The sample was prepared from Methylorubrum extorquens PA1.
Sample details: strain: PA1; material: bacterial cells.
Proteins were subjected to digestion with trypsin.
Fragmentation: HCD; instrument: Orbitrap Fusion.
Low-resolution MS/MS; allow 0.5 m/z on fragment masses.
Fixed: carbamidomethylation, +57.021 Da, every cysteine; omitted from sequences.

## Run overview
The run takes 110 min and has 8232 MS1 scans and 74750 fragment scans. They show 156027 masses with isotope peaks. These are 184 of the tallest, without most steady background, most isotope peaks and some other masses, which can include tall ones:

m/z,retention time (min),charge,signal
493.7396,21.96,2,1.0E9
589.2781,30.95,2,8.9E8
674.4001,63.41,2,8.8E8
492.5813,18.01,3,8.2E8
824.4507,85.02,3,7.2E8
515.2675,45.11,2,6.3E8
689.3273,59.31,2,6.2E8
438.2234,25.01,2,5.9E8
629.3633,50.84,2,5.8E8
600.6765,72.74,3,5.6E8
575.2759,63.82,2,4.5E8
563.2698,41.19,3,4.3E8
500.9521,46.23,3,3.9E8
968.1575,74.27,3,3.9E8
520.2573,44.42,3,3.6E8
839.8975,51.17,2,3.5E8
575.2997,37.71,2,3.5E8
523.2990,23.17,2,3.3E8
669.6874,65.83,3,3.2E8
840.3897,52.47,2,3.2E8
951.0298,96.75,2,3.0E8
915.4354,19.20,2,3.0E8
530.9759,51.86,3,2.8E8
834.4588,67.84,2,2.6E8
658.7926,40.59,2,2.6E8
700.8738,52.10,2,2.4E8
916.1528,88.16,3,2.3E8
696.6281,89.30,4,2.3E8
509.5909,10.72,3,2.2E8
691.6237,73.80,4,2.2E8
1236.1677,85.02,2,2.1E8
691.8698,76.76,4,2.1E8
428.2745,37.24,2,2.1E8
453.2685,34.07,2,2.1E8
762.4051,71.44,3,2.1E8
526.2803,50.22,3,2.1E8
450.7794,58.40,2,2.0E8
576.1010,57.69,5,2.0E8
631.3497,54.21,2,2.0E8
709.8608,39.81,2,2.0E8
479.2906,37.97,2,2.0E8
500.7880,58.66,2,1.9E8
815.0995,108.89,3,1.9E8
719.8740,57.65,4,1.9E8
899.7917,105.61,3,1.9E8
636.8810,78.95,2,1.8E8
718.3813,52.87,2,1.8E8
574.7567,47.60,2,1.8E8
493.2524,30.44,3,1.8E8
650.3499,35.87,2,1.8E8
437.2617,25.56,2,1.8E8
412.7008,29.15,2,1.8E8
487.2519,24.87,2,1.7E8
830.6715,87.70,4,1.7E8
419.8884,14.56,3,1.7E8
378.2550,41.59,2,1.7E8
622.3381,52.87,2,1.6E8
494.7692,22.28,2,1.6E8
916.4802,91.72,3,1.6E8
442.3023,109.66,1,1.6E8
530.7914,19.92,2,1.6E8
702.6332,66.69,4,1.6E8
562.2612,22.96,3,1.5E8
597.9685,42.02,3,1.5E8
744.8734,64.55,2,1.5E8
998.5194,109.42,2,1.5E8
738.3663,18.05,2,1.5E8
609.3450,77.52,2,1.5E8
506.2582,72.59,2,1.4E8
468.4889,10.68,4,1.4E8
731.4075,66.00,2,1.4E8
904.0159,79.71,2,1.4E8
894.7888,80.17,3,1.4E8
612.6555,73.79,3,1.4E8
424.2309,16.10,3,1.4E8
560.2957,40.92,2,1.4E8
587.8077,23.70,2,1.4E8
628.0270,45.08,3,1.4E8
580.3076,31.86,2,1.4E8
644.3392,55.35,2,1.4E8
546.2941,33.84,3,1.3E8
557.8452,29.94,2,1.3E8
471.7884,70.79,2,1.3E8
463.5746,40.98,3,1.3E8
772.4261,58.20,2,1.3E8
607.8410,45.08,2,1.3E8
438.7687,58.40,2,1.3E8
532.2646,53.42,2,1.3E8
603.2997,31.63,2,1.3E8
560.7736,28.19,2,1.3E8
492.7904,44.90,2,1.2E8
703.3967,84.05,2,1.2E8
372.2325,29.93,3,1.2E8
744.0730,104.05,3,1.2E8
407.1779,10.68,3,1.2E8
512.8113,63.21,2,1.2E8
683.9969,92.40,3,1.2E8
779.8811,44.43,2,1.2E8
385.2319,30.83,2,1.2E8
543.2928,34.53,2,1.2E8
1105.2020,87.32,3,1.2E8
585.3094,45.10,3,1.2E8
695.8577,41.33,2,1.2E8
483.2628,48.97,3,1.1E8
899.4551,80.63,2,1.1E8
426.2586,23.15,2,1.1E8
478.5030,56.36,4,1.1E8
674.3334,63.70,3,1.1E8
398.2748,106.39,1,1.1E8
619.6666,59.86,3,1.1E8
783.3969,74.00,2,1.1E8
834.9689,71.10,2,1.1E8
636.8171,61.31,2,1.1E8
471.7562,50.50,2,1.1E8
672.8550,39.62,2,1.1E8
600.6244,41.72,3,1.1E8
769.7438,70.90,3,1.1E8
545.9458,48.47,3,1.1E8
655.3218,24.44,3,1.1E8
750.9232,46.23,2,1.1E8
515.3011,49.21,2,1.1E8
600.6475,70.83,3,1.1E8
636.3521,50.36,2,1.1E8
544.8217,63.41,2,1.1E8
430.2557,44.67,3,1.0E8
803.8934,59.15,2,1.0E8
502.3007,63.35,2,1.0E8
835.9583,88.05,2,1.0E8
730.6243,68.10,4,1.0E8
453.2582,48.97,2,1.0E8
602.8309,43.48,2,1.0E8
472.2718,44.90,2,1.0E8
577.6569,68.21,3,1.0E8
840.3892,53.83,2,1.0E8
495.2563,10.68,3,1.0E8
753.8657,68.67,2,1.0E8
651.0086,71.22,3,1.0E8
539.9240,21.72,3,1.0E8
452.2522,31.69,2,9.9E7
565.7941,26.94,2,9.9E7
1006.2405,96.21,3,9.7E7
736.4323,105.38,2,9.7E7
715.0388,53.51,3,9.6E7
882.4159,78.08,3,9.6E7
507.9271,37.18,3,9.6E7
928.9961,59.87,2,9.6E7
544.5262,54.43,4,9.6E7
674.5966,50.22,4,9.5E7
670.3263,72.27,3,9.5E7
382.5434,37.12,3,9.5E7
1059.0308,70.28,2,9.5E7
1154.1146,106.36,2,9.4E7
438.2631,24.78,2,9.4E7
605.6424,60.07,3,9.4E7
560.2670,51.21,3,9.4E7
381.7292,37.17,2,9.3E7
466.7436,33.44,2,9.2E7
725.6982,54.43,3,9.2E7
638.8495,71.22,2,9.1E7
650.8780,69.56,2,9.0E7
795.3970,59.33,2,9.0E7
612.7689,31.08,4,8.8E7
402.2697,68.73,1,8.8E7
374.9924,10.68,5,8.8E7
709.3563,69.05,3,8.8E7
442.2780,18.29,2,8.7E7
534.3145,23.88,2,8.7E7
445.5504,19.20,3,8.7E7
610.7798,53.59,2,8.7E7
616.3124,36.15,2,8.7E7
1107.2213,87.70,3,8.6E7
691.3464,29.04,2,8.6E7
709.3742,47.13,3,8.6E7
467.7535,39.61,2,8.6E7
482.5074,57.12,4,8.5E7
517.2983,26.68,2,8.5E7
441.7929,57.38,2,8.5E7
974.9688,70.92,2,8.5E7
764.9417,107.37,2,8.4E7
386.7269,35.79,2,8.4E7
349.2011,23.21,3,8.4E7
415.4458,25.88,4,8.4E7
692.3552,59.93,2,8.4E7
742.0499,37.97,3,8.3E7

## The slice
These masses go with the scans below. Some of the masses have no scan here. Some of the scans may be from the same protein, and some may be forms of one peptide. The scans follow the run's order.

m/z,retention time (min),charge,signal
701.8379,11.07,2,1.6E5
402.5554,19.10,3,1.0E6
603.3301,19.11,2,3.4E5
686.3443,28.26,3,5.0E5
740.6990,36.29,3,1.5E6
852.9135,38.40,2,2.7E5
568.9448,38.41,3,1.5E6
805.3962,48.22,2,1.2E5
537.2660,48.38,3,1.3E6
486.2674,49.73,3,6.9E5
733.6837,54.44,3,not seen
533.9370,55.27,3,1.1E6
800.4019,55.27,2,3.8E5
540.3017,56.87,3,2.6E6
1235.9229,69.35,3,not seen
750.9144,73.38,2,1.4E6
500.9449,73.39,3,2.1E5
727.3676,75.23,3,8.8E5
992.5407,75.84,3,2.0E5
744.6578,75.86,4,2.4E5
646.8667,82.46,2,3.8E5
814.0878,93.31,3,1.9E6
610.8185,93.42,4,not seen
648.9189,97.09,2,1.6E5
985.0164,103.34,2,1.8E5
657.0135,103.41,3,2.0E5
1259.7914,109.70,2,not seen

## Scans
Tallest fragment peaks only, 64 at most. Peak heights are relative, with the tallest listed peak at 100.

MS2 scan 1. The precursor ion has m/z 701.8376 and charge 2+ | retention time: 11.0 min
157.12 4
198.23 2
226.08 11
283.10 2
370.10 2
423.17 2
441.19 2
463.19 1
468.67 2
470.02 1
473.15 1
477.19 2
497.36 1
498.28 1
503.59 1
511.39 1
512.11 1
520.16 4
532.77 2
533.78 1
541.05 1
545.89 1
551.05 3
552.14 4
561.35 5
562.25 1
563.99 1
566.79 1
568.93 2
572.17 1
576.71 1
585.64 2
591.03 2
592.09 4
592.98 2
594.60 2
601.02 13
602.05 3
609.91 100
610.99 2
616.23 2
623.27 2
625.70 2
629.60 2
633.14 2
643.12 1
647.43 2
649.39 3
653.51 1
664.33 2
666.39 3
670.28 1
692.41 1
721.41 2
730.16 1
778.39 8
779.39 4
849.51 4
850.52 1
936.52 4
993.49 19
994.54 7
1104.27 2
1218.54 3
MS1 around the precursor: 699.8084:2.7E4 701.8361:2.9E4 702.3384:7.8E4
Fragment annotation: y6 at 520.16 | y11 at 849.51 | y12 +S at 936.52 | y13 +G at 993.49 | y14++ +Q at 561.35 | y15 +P at 1218.54 | y15++ at 609.91 | y16++ +I at 666.39 | y15-H2O++ at 601.02 | y11 M+1 at 850.52 | y13 M+1 at 994.54
Peptide call: AIPQGSAGGGSGGGSSR (confidence 0.99)

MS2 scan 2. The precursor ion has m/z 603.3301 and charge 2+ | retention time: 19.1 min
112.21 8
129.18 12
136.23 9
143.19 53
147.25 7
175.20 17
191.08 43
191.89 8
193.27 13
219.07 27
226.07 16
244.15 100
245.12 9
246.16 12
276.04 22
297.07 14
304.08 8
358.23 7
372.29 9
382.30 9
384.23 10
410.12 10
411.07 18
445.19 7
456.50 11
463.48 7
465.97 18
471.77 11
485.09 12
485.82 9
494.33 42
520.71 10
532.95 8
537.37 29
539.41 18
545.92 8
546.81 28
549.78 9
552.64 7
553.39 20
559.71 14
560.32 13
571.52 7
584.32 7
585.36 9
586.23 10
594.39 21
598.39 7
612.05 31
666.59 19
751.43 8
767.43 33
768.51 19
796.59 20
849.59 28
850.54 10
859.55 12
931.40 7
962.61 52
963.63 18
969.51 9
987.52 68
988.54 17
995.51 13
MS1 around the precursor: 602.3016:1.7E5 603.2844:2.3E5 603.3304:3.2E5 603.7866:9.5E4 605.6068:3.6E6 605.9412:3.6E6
Fragment annotation: y1 +K at 147.25 | y2 +P at 244.15 | y4 +PD at 456.50 | y5 +K at 584.32 | y7 +PD at 796.59 | y10 +GAA at 995.51 | b5 at 410.12 | b10 at 962.61 | y1-H2O at 129.18 | b2-H2O at 193.27 | a5 at 382.30 | b10 M+1 at 963.63
Peptide call: LPGAAPDKPDPK (confidence 0.99)

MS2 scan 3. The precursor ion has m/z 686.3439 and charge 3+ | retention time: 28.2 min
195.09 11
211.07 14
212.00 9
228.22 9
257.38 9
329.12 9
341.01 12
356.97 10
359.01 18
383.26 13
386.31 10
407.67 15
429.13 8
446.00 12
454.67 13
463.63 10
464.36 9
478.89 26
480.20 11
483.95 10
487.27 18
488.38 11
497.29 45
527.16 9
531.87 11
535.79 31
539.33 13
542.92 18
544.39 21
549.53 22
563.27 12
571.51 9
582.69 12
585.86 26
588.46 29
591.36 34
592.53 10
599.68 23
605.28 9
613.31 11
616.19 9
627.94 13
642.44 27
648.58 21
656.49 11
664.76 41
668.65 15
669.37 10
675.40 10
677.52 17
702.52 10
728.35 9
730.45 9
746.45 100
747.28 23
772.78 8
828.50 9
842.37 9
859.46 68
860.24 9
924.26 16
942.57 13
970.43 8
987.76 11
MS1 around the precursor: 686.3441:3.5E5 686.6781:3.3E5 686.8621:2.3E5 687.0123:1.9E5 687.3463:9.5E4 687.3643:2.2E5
Fragment annotation: y3 +GPR at 329.12 | y4 +G at 386.31 | y5 +T at 487.27 | y6 +T at 588.46 | y8 +GT at 746.45 | b4 at 497.29 | b9++ at 535.79 | b11++ +QL at 656.49 | b2-NH3 at 195.09 | y8 M+1 at 747.28
Peptide call: NPERPGYQQQLGTTTGGPR (confidence 0.99)

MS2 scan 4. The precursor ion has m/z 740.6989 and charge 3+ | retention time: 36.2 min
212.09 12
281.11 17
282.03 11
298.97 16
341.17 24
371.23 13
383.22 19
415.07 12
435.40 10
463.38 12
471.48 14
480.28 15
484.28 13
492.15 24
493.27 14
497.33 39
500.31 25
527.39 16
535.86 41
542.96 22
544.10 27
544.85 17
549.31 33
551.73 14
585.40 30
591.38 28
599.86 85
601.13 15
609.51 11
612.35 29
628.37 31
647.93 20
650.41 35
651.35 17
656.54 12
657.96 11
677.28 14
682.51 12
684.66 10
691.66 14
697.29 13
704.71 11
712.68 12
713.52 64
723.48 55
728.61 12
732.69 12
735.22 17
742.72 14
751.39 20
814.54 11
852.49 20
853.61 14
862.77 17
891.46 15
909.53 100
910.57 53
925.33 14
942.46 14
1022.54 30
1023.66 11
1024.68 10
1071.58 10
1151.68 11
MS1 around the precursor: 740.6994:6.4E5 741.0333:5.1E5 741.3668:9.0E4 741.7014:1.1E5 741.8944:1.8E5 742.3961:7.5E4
Compared with scan 3, this peptide measures about 163.07 Da heavier. Shared peaks include scan 3's b4, b9++ and b11++. Moved by the same mass: that scan's y3 to 492.15 (y4 here), y4 to 549.31 (y5 here), y5 to 650.41 (y6 here), y6 to 751.39 (y7 here), y8 to 909.53 (y9 here).
Fragment annotation: y3 +PRY at 435.40 | y4 +G at 492.15 | y5 +G at 549.31 | y6 +T at 650.41 | y7 +T at 751.39 | y8 +T at 852.49 | y9 +G at 909.53 | y10 +L at 1022.54 | y16++ at 862.77 | b2 +NP at 212.09 | b3 +E at 341.17 | b4 +R at 497.33 | b8 at 942.46 | b9++ +Q at 535.86 | b10++ +Q at 599.86 | b11++ +L at 656.54 | y9-H2O at 891.46 | b4-NH3 at 480.28 | y9 M+1 at 910.57 | y10 M+1 at 1023.66
Peptide call: NPERPGYQQQLGTTTGGPRY (confidence 0.99)

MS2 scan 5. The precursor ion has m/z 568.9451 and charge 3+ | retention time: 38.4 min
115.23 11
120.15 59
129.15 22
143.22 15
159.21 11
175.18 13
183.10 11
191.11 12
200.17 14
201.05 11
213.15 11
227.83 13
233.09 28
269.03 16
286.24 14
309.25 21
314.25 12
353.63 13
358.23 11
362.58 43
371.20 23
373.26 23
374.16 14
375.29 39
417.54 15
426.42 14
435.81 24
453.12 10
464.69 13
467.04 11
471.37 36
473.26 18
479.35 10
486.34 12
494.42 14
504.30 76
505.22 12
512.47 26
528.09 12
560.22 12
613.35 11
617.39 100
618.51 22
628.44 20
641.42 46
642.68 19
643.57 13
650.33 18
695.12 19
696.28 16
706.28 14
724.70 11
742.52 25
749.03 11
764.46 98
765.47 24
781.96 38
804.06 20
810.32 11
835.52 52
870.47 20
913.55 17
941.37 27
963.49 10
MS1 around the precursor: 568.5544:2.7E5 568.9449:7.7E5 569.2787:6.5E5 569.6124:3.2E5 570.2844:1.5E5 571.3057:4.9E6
Fragment annotation: y1 +R at 175.18 | y3 +AE at 375.29 | y4 +E at 504.30 | y5 +I at 617.39 | y5++ at 309.25 | y6 +F at 764.46 | y7 +A at 835.52 | y8 +Q at 963.49 | b2 +ER at 286.24 | b5 +PEE at 641.42 | b6 +T at 742.52 | b7 +Q at 870.47 | b7++ at 435.81 | b8++ +A at 471.37 | y3-NH3 at 358.23 | y4-H2O at 486.34 | a5 at 613.35 | F immonium at 120.15 | y4 M+1 at 505.22 | y5 M+1 at 618.51 | y6 M+1 at 765.47
Peptide call: ERPEETQAFIEAER (confidence 0.99)

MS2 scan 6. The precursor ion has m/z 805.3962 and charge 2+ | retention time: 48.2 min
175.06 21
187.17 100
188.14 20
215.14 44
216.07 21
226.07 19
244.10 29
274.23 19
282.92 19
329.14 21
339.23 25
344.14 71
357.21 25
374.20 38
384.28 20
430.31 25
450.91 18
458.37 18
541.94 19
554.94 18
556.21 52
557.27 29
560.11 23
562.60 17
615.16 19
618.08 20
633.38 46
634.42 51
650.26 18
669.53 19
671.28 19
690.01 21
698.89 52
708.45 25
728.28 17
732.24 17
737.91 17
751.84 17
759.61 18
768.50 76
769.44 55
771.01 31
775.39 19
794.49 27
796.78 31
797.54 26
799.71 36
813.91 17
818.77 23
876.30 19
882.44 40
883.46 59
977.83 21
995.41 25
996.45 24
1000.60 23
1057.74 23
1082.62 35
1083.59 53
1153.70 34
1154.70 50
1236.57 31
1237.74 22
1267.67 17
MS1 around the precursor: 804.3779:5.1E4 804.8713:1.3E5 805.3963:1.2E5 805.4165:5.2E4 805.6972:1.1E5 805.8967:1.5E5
Fragment annotation: y1 +R at 175.06 | y4 +HED at 556.21 | y5 +D at 671.28 | y6 +P at 768.50 | y7 +N at 882.44 | y8 +L at 995.41 | y9 +S at 1082.62 | y9++ at 541.94 | y10 +A at 1153.70 | b2 +TI at 215.14 | b3 +E at 344.14 | b6 +LAS at 615.16 | b7 +L at 728.28 | a2 at 187.17 | precursor-H2O++ at 796.78
Peptide call: TIELASLNPDHEDR (confidence 0.99)

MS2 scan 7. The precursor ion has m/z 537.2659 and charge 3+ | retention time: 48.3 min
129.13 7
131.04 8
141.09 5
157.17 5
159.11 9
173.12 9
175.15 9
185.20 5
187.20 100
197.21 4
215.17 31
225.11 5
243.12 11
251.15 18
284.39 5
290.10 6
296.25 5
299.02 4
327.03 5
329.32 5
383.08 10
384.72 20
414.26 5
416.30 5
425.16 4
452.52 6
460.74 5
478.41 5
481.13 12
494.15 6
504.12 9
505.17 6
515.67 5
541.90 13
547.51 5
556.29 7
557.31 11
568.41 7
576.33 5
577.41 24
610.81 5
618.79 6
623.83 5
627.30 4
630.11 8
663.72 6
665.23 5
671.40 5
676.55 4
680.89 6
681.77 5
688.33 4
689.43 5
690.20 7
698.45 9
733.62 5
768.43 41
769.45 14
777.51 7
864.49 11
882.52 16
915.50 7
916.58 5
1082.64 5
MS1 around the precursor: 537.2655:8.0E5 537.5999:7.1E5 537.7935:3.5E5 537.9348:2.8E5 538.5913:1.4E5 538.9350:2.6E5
The same neutral mass as scan 6, in a different charge state and at about the same time. Shared peaks include scan 6's b2, y1, y4, y5, y6, y7, y9 and y9++.
Fragment annotation: y1 +R at 175.15 | y2 +D at 290.10 | y4 +HE at 556.29 | y5 +D at 671.40 | y6 +P at 768.43 | y6++ at 384.72 | y7 +N at 882.52 | y9 +SL at 1082.64 | y9++ at 541.90 | y10++ +A at 577.41 | y12++ +EL at 698.45 | b2 +TI at 215.17 | y1-H2O at 157.17 | b2-H2O at 197.21 | a2 at 187.20 | y6 M+1 at 769.45
Peptide call: TIELASLNPDHEDR (confidence 0.99)

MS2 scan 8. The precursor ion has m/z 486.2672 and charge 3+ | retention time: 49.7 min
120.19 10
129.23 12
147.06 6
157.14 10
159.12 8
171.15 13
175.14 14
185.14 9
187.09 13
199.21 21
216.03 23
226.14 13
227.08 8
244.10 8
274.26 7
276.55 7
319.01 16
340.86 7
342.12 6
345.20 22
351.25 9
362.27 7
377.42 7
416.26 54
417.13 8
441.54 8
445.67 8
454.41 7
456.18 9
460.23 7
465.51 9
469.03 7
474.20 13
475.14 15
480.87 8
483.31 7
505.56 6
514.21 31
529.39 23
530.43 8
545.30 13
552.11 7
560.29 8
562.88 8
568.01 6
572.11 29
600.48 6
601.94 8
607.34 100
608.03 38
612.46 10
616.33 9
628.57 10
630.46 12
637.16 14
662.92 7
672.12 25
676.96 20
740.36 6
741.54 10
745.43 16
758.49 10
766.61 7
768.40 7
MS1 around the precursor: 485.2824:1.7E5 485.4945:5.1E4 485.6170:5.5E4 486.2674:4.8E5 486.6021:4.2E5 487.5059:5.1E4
Fragment annotation: y1 +R at 175.14 | y2 +V at 274.26 | y3 +A at 345.20 | y4 +A at 416.26 | y5 +L at 529.39 | y6 +T at 630.46 | y7++ +A at 351.25 | y8 +G at 758.49 | y10++ +RL at 514.21 | y11++ +D at 572.11 | y12++ +A at 607.34 | y13++ +E at 672.12 | b2 +NE at 244.10 | y1-H2O at 157.14 | y11-H2O++ at 562.88 | y13-H2O++ at 662.92 | b2-H2O at 226.14 | y4 M+1 at 417.13 | y5 M+1 at 530.43
Peptide call: NEADRLGATLAAVR (confidence 0.99)

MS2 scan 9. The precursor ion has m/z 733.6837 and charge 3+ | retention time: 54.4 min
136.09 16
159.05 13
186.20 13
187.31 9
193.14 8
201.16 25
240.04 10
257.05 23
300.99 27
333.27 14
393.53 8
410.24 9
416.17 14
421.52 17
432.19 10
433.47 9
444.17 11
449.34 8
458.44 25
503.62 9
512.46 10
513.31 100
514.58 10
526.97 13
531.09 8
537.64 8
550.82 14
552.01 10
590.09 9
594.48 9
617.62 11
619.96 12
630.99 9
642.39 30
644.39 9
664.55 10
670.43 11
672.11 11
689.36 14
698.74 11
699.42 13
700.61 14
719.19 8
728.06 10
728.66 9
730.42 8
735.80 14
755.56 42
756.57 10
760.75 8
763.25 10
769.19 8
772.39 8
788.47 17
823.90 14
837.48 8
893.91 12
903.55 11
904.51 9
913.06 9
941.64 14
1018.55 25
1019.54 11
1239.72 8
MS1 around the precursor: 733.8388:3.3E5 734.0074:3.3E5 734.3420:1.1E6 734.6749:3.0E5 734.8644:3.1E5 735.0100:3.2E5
Fragment annotation: nothing assigned
Peptide call: unknown

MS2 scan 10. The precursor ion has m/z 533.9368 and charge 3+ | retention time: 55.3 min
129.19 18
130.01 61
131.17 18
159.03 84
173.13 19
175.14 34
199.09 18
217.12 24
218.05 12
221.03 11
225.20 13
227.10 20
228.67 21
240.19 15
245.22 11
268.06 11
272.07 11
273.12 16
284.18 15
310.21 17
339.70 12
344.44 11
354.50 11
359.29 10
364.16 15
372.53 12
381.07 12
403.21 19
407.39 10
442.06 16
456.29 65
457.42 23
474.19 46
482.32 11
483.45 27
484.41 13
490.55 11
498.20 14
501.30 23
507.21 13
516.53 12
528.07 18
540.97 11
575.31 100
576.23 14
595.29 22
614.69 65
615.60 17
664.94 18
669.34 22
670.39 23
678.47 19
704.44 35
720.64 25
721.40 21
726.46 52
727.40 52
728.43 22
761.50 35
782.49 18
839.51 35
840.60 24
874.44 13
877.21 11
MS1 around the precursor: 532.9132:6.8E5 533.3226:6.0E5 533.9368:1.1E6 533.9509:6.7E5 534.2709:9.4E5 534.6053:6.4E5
Fragment annotation: y1 +R at 175.14 | y3 +ID at 403.21 | y4 +A at 474.19 | y5 +T at 575.31 | y6 +W at 761.50 | y7 +I at 874.44 | y11++ at 678.47 | b2 +ML at 245.22 | b6 at 726.46 | b7 +I at 839.51 | b2-H2O at 227.10 | b12-H2O++ at 704.44 | a2 at 217.12 | W immonium at 159.03 | y5 M+1 at 576.23 | b7 M+1 at 840.60
Peptide call: MLSHEQIWTAIDR (confidence 0.99)

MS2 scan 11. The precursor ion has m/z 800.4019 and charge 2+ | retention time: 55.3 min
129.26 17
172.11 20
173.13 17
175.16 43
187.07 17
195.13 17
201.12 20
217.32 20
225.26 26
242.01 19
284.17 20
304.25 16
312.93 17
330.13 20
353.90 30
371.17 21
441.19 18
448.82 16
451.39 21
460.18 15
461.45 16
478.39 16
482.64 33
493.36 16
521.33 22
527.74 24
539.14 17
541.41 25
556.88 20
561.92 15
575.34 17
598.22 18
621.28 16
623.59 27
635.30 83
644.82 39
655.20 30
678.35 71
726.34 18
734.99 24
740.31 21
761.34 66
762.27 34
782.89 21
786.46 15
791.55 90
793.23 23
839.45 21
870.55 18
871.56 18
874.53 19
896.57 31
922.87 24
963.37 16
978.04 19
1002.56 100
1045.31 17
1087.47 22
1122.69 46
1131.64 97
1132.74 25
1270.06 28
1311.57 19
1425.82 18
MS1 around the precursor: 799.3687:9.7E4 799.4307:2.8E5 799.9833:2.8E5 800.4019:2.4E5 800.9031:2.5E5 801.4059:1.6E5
Same neutral mass as scan 10, at another charge and at about the same time. Recurring here: that scan's b6, b7, y1, y5, y6, y7 and y11++.
Fragment annotation: y1 +R at 175.16 | y5 at 575.34 | y6 +W at 761.34 | y7 +I at 874.53 | y8 +Q at 1002.56 | y9 +E at 1131.64 | y10++ +H at 635.30 | y11++ +S at 678.35 | y12++ +L at 734.99 | b5 at 598.22 | b6 +Q at 726.34 | b7 +I at 839.45 | b12 at 1425.82 | b4-H2O at 451.39 | a2 at 217.32 | a3 at 304.25 | a4 at 441.19 | precursor-H2O++ at 791.55 | y6 M+1 at 762.27 | y9 M+1 at 1132.74
Peptide call: MLSHEQIWTAIDR (confidence 0.99)

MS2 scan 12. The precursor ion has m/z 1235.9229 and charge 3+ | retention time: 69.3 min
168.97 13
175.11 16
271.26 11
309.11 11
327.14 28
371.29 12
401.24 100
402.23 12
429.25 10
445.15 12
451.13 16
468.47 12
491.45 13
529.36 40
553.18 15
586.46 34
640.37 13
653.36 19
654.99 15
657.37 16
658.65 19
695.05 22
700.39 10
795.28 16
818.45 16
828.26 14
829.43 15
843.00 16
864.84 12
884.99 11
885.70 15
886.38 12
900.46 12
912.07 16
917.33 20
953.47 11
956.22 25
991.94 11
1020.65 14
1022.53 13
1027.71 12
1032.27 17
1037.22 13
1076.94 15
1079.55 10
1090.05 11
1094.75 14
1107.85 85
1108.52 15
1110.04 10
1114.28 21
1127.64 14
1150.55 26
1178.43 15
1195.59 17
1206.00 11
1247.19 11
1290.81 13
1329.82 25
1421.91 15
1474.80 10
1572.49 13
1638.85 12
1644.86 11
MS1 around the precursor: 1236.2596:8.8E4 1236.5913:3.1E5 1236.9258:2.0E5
Fragment annotation: y1 +R at 175.11 | y3 +PE at 401.24 | y4 +Q at 529.36 | y5 +G at 586.46 | y6 +A at 657.37 | y8 +GN at 828.26 | y11 +AAG at 1027.71 | y14 +TNS at 1329.82 | y17 +TIT at 1644.86 | y24++ at 1107.85 | b4 at 445.15 | b8 at 818.45 | b9 +V at 917.33 | b11 +DY at 1195.59 | b13 +II at 1421.91 | y6-NH3 at 640.37 | b3-NH3 at 327.14 | b7-NH3 at 700.39 | b9-NH3 at 900.46 | b11-NH3 at 1178.43 | b14-H2O at 1474.80 | y3 M+1 at 402.23
Peptide call: QTNTTGNTVDYIIAPGATGADTITTNSAAGGNAGQPER (confidence 0.99)

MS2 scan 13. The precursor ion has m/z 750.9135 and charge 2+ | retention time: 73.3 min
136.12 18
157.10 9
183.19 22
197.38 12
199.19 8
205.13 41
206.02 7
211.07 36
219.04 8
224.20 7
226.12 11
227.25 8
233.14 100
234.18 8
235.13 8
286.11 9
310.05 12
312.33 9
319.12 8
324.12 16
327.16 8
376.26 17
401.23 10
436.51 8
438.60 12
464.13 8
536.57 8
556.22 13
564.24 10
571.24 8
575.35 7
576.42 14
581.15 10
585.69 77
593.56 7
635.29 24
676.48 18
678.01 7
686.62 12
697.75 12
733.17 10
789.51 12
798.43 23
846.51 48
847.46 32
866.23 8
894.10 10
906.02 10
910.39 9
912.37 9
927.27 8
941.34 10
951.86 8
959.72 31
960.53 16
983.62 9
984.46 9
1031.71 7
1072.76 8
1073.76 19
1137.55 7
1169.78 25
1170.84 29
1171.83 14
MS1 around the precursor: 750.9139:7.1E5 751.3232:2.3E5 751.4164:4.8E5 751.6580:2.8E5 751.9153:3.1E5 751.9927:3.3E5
Fragment annotation: y3 +SGR at 319.12 | y4 +G at 376.26 | y6 +QA at 575.35 | y7 +T at 676.48 | y8 +L at 789.51 | y9 +G at 846.51 | y10 +I at 959.72 | y11 +L at 1072.76 | y12 +P at 1169.78 | y12++ at 585.69 | b2 +TM at 233.14 | y1-H2O at 157.10 | a2 at 205.13 | a4 at 401.23 | y9 M+1 at 847.46 | y10 M+1 at 960.53
Peptide call: TMVPLIGLTQAGSGR (confidence 0.99)

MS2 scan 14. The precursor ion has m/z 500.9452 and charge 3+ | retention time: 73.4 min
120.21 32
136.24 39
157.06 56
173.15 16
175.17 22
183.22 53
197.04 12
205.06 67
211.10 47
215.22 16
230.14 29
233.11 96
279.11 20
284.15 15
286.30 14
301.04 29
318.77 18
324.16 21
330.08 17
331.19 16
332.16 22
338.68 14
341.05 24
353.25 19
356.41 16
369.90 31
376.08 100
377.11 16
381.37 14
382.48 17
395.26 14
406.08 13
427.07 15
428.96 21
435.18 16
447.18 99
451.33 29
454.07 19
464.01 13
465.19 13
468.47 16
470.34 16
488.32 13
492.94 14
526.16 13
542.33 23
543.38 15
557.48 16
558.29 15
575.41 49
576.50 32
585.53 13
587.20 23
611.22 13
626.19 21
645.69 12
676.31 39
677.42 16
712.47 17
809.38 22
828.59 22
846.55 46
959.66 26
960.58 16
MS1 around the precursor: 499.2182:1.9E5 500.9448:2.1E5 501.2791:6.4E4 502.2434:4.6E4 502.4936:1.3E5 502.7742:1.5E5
The same neutral mass as scan 13, at another charge and at about the same time. Shared peaks include that scan's b2, y4, y6, y7, y9, y10 and y12++.
Fragment annotation: y1 +R at 175.17 | y4 +GSG at 376.08 | y5 +A at 447.18 | y6 +Q at 575.41 | y7 +T at 676.31 | y7++ at 338.68 | y8++ +L at 395.26 | y9 +G at 846.55 | y10 +I at 959.66 | y12++ +PL at 585.53 | b2 +TM at 233.11 | b3 +V at 332.16 | b5 +PL at 542.33 | b7 +IG at 712.47 | b9++ +LT at 464.01 | y1-H2O at 157.06 | a2 at 205.06 | y4 M+1 at 377.11 | y7 M+1 at 677.42 | y10 M+1 at 960.58
Peptide call: TMVPLIGLTQAGSGR (confidence 0.99)

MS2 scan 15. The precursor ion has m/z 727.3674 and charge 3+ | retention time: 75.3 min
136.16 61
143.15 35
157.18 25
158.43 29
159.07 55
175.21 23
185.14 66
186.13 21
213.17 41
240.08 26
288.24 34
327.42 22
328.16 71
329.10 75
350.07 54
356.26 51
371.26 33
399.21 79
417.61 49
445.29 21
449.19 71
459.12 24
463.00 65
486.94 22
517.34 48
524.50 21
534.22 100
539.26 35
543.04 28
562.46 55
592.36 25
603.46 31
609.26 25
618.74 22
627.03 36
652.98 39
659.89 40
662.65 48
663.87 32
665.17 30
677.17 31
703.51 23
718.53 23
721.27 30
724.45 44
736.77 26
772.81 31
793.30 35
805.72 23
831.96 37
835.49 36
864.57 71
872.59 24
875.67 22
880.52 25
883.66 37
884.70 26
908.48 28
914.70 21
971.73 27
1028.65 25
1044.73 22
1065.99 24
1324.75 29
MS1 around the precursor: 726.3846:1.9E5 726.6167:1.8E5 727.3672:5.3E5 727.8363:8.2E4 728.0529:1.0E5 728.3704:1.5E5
Fragment annotation: nothing assigned
Peptide call: not identified

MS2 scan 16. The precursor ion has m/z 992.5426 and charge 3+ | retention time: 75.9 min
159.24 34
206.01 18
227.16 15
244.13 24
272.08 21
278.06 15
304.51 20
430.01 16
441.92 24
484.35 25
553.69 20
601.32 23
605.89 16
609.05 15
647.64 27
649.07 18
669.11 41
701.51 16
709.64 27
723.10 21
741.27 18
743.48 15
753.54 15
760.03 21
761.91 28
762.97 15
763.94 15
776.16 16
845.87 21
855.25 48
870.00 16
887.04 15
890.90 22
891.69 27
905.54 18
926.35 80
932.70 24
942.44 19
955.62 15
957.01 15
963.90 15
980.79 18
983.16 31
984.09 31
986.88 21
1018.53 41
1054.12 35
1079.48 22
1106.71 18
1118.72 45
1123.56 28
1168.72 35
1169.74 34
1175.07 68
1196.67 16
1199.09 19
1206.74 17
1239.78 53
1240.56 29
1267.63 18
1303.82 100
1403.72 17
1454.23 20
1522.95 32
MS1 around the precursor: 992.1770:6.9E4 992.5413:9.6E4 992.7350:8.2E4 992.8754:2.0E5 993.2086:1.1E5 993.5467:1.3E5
Fragment annotation: y11 at 1168.72 | y12++ +K at 649.07 | y14 +PE at 1522.95 | y14++ at 761.91 | y16++ +GE at 855.25 | y17++ +A at 890.90 | y18++ +A at 926.35 | y20++ +AL at 1018.53 | y23++ +IEA at 1175.07 | b3 +AEA at 272.08 | b7 at 741.27 | b12 at 1196.67 | b13 +A at 1267.63 | b16++ +GEP at 776.16 | a3 at 244.13 | precursor-H2O+++ at 986.88
Peptide call: AEAVKEIEAALAAGEPEKPSPANITLVTR (confidence 0.99)

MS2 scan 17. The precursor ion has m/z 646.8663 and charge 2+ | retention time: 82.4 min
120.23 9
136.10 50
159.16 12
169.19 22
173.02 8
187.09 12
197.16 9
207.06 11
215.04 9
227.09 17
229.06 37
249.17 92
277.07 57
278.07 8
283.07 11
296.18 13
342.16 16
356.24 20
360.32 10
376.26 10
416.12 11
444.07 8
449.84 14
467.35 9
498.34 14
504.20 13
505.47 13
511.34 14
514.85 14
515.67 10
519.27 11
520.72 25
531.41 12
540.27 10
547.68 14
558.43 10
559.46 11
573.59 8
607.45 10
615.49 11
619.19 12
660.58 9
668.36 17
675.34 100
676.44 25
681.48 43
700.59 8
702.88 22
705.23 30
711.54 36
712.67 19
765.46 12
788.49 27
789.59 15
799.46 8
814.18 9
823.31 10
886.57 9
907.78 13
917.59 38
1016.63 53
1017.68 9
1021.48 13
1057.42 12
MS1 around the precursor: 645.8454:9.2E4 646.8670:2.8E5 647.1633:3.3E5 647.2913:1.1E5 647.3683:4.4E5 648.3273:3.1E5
Fragment annotation: y6 at 675.34 | y7 +L at 788.49 | y8 +E at 917.59 | y9 +V at 1016.63 | b2 +LY at 277.07 | b3 +V at 376.26 | b4 +E at 505.47 | b8 at 886.57 | a2 at 249.17 | F immonium at 120.23 | Y immonium at 136.10 | y6 M+1 at 676.44 | y7 M+1 at 789.59 | y9 M+1 at 1017.68
Peptide call: LYVELPGNFLK (confidence 0.99)

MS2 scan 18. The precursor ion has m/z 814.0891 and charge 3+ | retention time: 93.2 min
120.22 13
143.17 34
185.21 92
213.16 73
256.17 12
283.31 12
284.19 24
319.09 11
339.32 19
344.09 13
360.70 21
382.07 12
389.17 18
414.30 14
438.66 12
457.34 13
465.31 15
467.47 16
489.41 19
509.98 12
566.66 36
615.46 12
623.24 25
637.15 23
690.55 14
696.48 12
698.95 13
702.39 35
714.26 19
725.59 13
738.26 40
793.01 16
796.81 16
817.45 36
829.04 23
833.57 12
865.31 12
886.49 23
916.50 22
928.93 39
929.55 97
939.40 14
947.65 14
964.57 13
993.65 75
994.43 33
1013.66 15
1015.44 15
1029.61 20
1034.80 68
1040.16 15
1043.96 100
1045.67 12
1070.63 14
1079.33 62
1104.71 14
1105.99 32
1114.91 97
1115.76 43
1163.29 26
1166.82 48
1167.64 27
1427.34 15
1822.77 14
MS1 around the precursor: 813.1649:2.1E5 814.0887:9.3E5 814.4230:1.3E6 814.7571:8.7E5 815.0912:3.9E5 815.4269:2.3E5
Fragment annotation: y6 at 615.46 | y7 +S at 702.39 | y8 +D at 817.45 | y9 +V at 916.50 | y10 +L at 1029.61 | y11 +H at 1166.82 | y15++ at 829.04 | y17++ +SL at 928.93 | y18++ +A at 964.57 | y20++ +TG at 1043.96 | y21++ +A at 1079.33 | y22++ +A at 1114.91 | b2 +VL at 213.16 | b3 +A at 284.19 | b21++ at 1034.80 | a2 at 185.21 | a3 at 256.17 | F immonium at 120.22 | y11 M+1 at 1167.64
Peptide call: VLAATGASLDDFLHLVDSGQGPTR (confidence 0.99)

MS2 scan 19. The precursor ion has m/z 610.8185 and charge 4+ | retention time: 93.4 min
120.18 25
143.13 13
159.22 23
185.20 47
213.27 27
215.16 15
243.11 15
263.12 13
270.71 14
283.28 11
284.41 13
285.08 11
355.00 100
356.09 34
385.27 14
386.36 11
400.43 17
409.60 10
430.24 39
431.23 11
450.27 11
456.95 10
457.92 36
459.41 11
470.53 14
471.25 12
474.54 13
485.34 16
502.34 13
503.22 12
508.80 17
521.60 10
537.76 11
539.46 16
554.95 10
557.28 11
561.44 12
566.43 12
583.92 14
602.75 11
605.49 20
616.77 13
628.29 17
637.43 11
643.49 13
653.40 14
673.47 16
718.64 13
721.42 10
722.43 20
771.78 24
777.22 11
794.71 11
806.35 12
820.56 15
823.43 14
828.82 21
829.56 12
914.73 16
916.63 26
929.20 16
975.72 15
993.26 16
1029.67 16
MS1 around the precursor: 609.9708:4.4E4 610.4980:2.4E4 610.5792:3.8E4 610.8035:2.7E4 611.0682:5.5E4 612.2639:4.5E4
Same neutral mass as scan 18, in a different charge state and at about the same time. Recurring here: that scan's b2, b3, y9, y10 and y17++.
Fragment annotation: y4 at 430.24 | y9 at 916.63 | y10 +L at 1029.67 | y14++ at 771.78 | y17++ +SLD at 929.20 | y19++ +GA at 993.26 | b2 +VL at 213.27 | b3 +A at 284.41 | b7-H2O at 566.43 | b8-H2O at 653.40 | a2 at 185.20 | a8 or y18+++ at 643.49 | F immonium at 120.18 | y4 M+1 at 431.23
Peptide call: VLAATGASLDDFLHLVDSGQGPTR (confidence 0.99)

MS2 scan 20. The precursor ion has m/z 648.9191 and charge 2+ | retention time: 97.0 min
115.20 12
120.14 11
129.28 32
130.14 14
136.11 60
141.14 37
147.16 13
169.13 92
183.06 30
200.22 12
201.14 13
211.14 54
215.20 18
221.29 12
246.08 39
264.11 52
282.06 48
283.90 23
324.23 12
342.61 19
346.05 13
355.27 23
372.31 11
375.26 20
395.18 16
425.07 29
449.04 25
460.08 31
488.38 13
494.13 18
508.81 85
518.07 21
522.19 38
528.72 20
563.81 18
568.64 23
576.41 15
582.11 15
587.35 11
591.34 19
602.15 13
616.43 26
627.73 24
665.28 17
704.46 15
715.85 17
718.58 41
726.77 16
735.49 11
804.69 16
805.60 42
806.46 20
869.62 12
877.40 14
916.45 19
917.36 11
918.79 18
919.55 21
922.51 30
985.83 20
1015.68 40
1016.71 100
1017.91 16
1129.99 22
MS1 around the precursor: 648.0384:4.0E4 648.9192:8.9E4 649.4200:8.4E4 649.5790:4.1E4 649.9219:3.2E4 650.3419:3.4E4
Fragment annotation: y1 +K at 147.16 | y2 +V at 246.08 | y6 at 718.58 | y7 +S at 805.60 | y8 +I at 918.79 | y8++ at 460.08 | y9 +P at 1015.68 | y9++ at 508.81 | b2 +AP at 169.13 | b3 +L at 282.06 | b3-H2O at 264.11 | a2 at 141.14 | F immonium at 120.14 | y7 M+1 at 806.46
Peptide call: APLPISVFIIVK (confidence 0.99)

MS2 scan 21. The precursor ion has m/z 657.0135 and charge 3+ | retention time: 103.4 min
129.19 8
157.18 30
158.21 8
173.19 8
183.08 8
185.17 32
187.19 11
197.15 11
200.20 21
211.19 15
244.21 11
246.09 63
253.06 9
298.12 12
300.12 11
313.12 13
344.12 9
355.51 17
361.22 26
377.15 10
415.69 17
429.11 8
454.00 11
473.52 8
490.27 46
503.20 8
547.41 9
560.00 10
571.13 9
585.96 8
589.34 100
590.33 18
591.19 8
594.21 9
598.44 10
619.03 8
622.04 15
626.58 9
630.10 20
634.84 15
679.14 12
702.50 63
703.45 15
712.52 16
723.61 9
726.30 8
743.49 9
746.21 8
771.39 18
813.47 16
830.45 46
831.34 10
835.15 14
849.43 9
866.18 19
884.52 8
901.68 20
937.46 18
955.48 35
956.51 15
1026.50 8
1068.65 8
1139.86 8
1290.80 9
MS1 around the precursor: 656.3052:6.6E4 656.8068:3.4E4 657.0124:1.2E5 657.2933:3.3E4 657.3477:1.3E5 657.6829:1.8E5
Fragment annotation: y2 +AR at 246.09 | y3 +D at 361.22 | y4 +E at 490.27 | y5 +V at 589.34 | y6 +L at 702.50 | y7 +Q at 830.45 | y13++ at 679.14 | y14++ +E at 743.49 | b2 +AL at 185.17 | b7 at 712.52 | b10 +DAG at 955.48 | b11 +L at 1068.65 | y7-NH3 at 813.47 | b10-H2O at 937.46 | a2 or y1-H2O at 157.18 | y5 M+1 at 590.33 | y6 M+1 at 703.45 | y7 M+1 at 831.34 | b10 M+1 at 956.51
Peptide call: ALLGEEVDAGLAQLVEDAR (confidence 0.99)

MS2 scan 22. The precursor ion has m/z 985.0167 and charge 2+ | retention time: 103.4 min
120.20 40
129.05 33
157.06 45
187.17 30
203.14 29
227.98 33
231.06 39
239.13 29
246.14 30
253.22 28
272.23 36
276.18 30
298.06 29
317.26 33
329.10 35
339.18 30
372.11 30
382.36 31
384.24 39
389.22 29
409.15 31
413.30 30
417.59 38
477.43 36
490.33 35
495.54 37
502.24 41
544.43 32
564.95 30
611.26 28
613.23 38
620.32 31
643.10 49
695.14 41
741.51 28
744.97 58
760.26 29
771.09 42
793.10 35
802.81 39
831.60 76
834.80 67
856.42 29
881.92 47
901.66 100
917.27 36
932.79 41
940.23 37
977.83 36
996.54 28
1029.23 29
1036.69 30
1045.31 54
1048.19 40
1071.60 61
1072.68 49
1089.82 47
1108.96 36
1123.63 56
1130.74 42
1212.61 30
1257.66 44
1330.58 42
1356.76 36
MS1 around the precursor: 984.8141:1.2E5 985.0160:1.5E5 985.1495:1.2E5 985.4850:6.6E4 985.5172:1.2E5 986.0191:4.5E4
Fragment annotation: y2 +AR at 246.14 | y4 +ED at 490.33 | y8 at 901.66 | y10 +GL at 1071.60 | y12 +DA at 1257.66 | y13 +V at 1356.76 | b3 +ALL at 298.06 | b6 +GEE at 613.23 | y9-H2O at 996.54 | a2 or y1-H2O at 157.06 | y10 M+1 at 1072.68
Peptide call: ALLGEEVDAGLAQLVEDAR (confidence 0.90)

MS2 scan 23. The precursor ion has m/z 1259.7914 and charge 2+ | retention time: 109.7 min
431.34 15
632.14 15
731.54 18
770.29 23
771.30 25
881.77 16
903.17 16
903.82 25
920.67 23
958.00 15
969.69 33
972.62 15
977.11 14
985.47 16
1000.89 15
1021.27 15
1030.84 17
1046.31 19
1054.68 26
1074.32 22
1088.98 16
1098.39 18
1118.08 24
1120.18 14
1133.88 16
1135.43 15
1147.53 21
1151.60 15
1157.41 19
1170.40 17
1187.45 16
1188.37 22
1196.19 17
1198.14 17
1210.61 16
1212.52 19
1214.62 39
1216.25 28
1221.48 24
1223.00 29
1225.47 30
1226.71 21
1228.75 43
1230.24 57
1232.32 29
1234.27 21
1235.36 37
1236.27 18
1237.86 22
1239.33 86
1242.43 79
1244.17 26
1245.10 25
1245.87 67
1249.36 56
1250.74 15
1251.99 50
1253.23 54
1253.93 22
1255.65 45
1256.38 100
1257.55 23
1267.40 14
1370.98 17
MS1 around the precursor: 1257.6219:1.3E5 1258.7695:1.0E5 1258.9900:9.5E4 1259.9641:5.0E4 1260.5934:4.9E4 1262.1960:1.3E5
Fragment annotation: nothing assigned
Peptide call: no reliable match

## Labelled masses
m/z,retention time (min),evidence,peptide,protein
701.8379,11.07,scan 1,AIPQGSAGGGSGGGSSR,Uncharacterized protein (A0AAX3W965)
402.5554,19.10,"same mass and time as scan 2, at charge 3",LPGAAPDKPDPK,Small secreted protein (A0A2N9ANH7)
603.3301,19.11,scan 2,LPGAAPDKPDPK,Small secreted protein (A0A2N9ANH7)
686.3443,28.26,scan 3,NPERPGYQQQLGTTTGGPR,Uncharacterized protein (A0A1S1NZV5)
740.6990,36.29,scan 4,NPERPGYQQQLGTTTGGPRY,Uncharacterized protein (A0A1S1NZV5)
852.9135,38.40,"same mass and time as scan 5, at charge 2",ERPEETQAFIEAER,Uncharacterized protein (A0A1P8QSJ0)
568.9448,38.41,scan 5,ERPEETQAFIEAER,Uncharacterized protein (A0A1P8QSJ0)
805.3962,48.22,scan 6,TIELASLNPDHEDR,DNA-binding protein (A0A1S1P7D0)
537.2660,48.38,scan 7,TIELASLNPDHEDR,DNA-binding protein (A0A1S1P7D0)
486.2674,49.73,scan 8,NEADRLGATLAAVR,Glycosyltransferase family 2 protein (A0AAX3WIK0)
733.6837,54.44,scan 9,unknown,-
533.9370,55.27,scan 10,MLSHEQIWTAIDR,DNA-binding protein (A0A1S1P7D0)
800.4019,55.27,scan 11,MLSHEQIWTAIDR,DNA-binding protein (A0A1S1P7D0)
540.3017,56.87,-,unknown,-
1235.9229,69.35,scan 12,QTNTTGNTVDYIIAPGATGADTITTNSAAGGNAGQPER,Uncharacterized protein (A0AAX3W965)
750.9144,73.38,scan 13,TMVPLIGLTQAGSGR,DNA-binding protein (A0A1S1P7D0)
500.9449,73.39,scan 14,TMVPLIGLTQAGSGR,DNA-binding protein (A0A1S1P7D0)
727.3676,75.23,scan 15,unknown,-
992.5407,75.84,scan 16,AEAVKEIEAALAAGEPEKPSPANITLVTR,Small secreted protein (A0A2N9ANH7)
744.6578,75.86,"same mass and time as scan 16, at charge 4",AEAVKEIEAALAAGEPEKPSPANITLVTR,Small secreted protein (A0A2N9ANH7)
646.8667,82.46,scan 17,LYVELPGNFLK,Glycosyltransferase family 2 protein (A0AAX3WIK0)
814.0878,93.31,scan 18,VLAATGASLDDFLHLVDSGQGPTR,DNA-binding protein (A0A1S1P7D0)
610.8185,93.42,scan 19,VLAATGASLDDFLHLVDSGQGPTR,DNA-binding protein (A0A1S1P7D0)
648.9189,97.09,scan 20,APLPISVFIIVK,Glycosyltransferase family 2 protein (A0AAX3WIK0)
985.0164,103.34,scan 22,ALLGEEVDAGLAQLVEDAR,Uncharacterized protein (A0A1P8QSJ0)
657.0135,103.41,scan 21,ALLGEEVDAGLAQLVEDAR,Uncharacterized protein (A0A1P8QSJ0)
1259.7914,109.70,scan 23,unknown,-

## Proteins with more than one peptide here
- Scans 1 and 12: 2 peptides of Uncharacterized protein (KEC54_14830, A0AAX3W965, Methylorubrum extorquens). These scans cover residues 42-96 of its 96 residues.
- Scans 2 and 16: 2 peptides of Small secreted protein (TK0001_2283, A0A2N9ANH7, Methylorubrum extorquens). These scans cover residues 72-83 and 154-182 of its 199 residues.
- Scans 3 and 4: 2 peptides of Uncharacterized protein (BK022_25745, A0A1S1NZV5, Methylorubrum extorquens). These scans cover residues 86-105 of its 105 residues.
- Scans 5, 21 and 22: 2 peptides of Uncharacterized protein (TK0001_2632, A0A1P8QSJ0, Methylorubrum extorquens). These scans cover residues 38-51 and 73-91 of its 101 residues.
- Scans 6, 7, 10, 11, 13, 14, 18 and 19: 4 peptides of DNA-binding protein (BK022_08630, A0A1S1P7D0, Methylorubrum extorquens). These scans cover residues 1-13, 59-97 and 179-192 of its 210 residues.
- Scans 8, 17 and 20: 3 peptides of Glycosyltransferase family 2 protein (KEC54_01485, A0AAX3WIK0, Methylorubrum extorquens). These scans cover residues 2-27 and 206-216 of its 260 residues.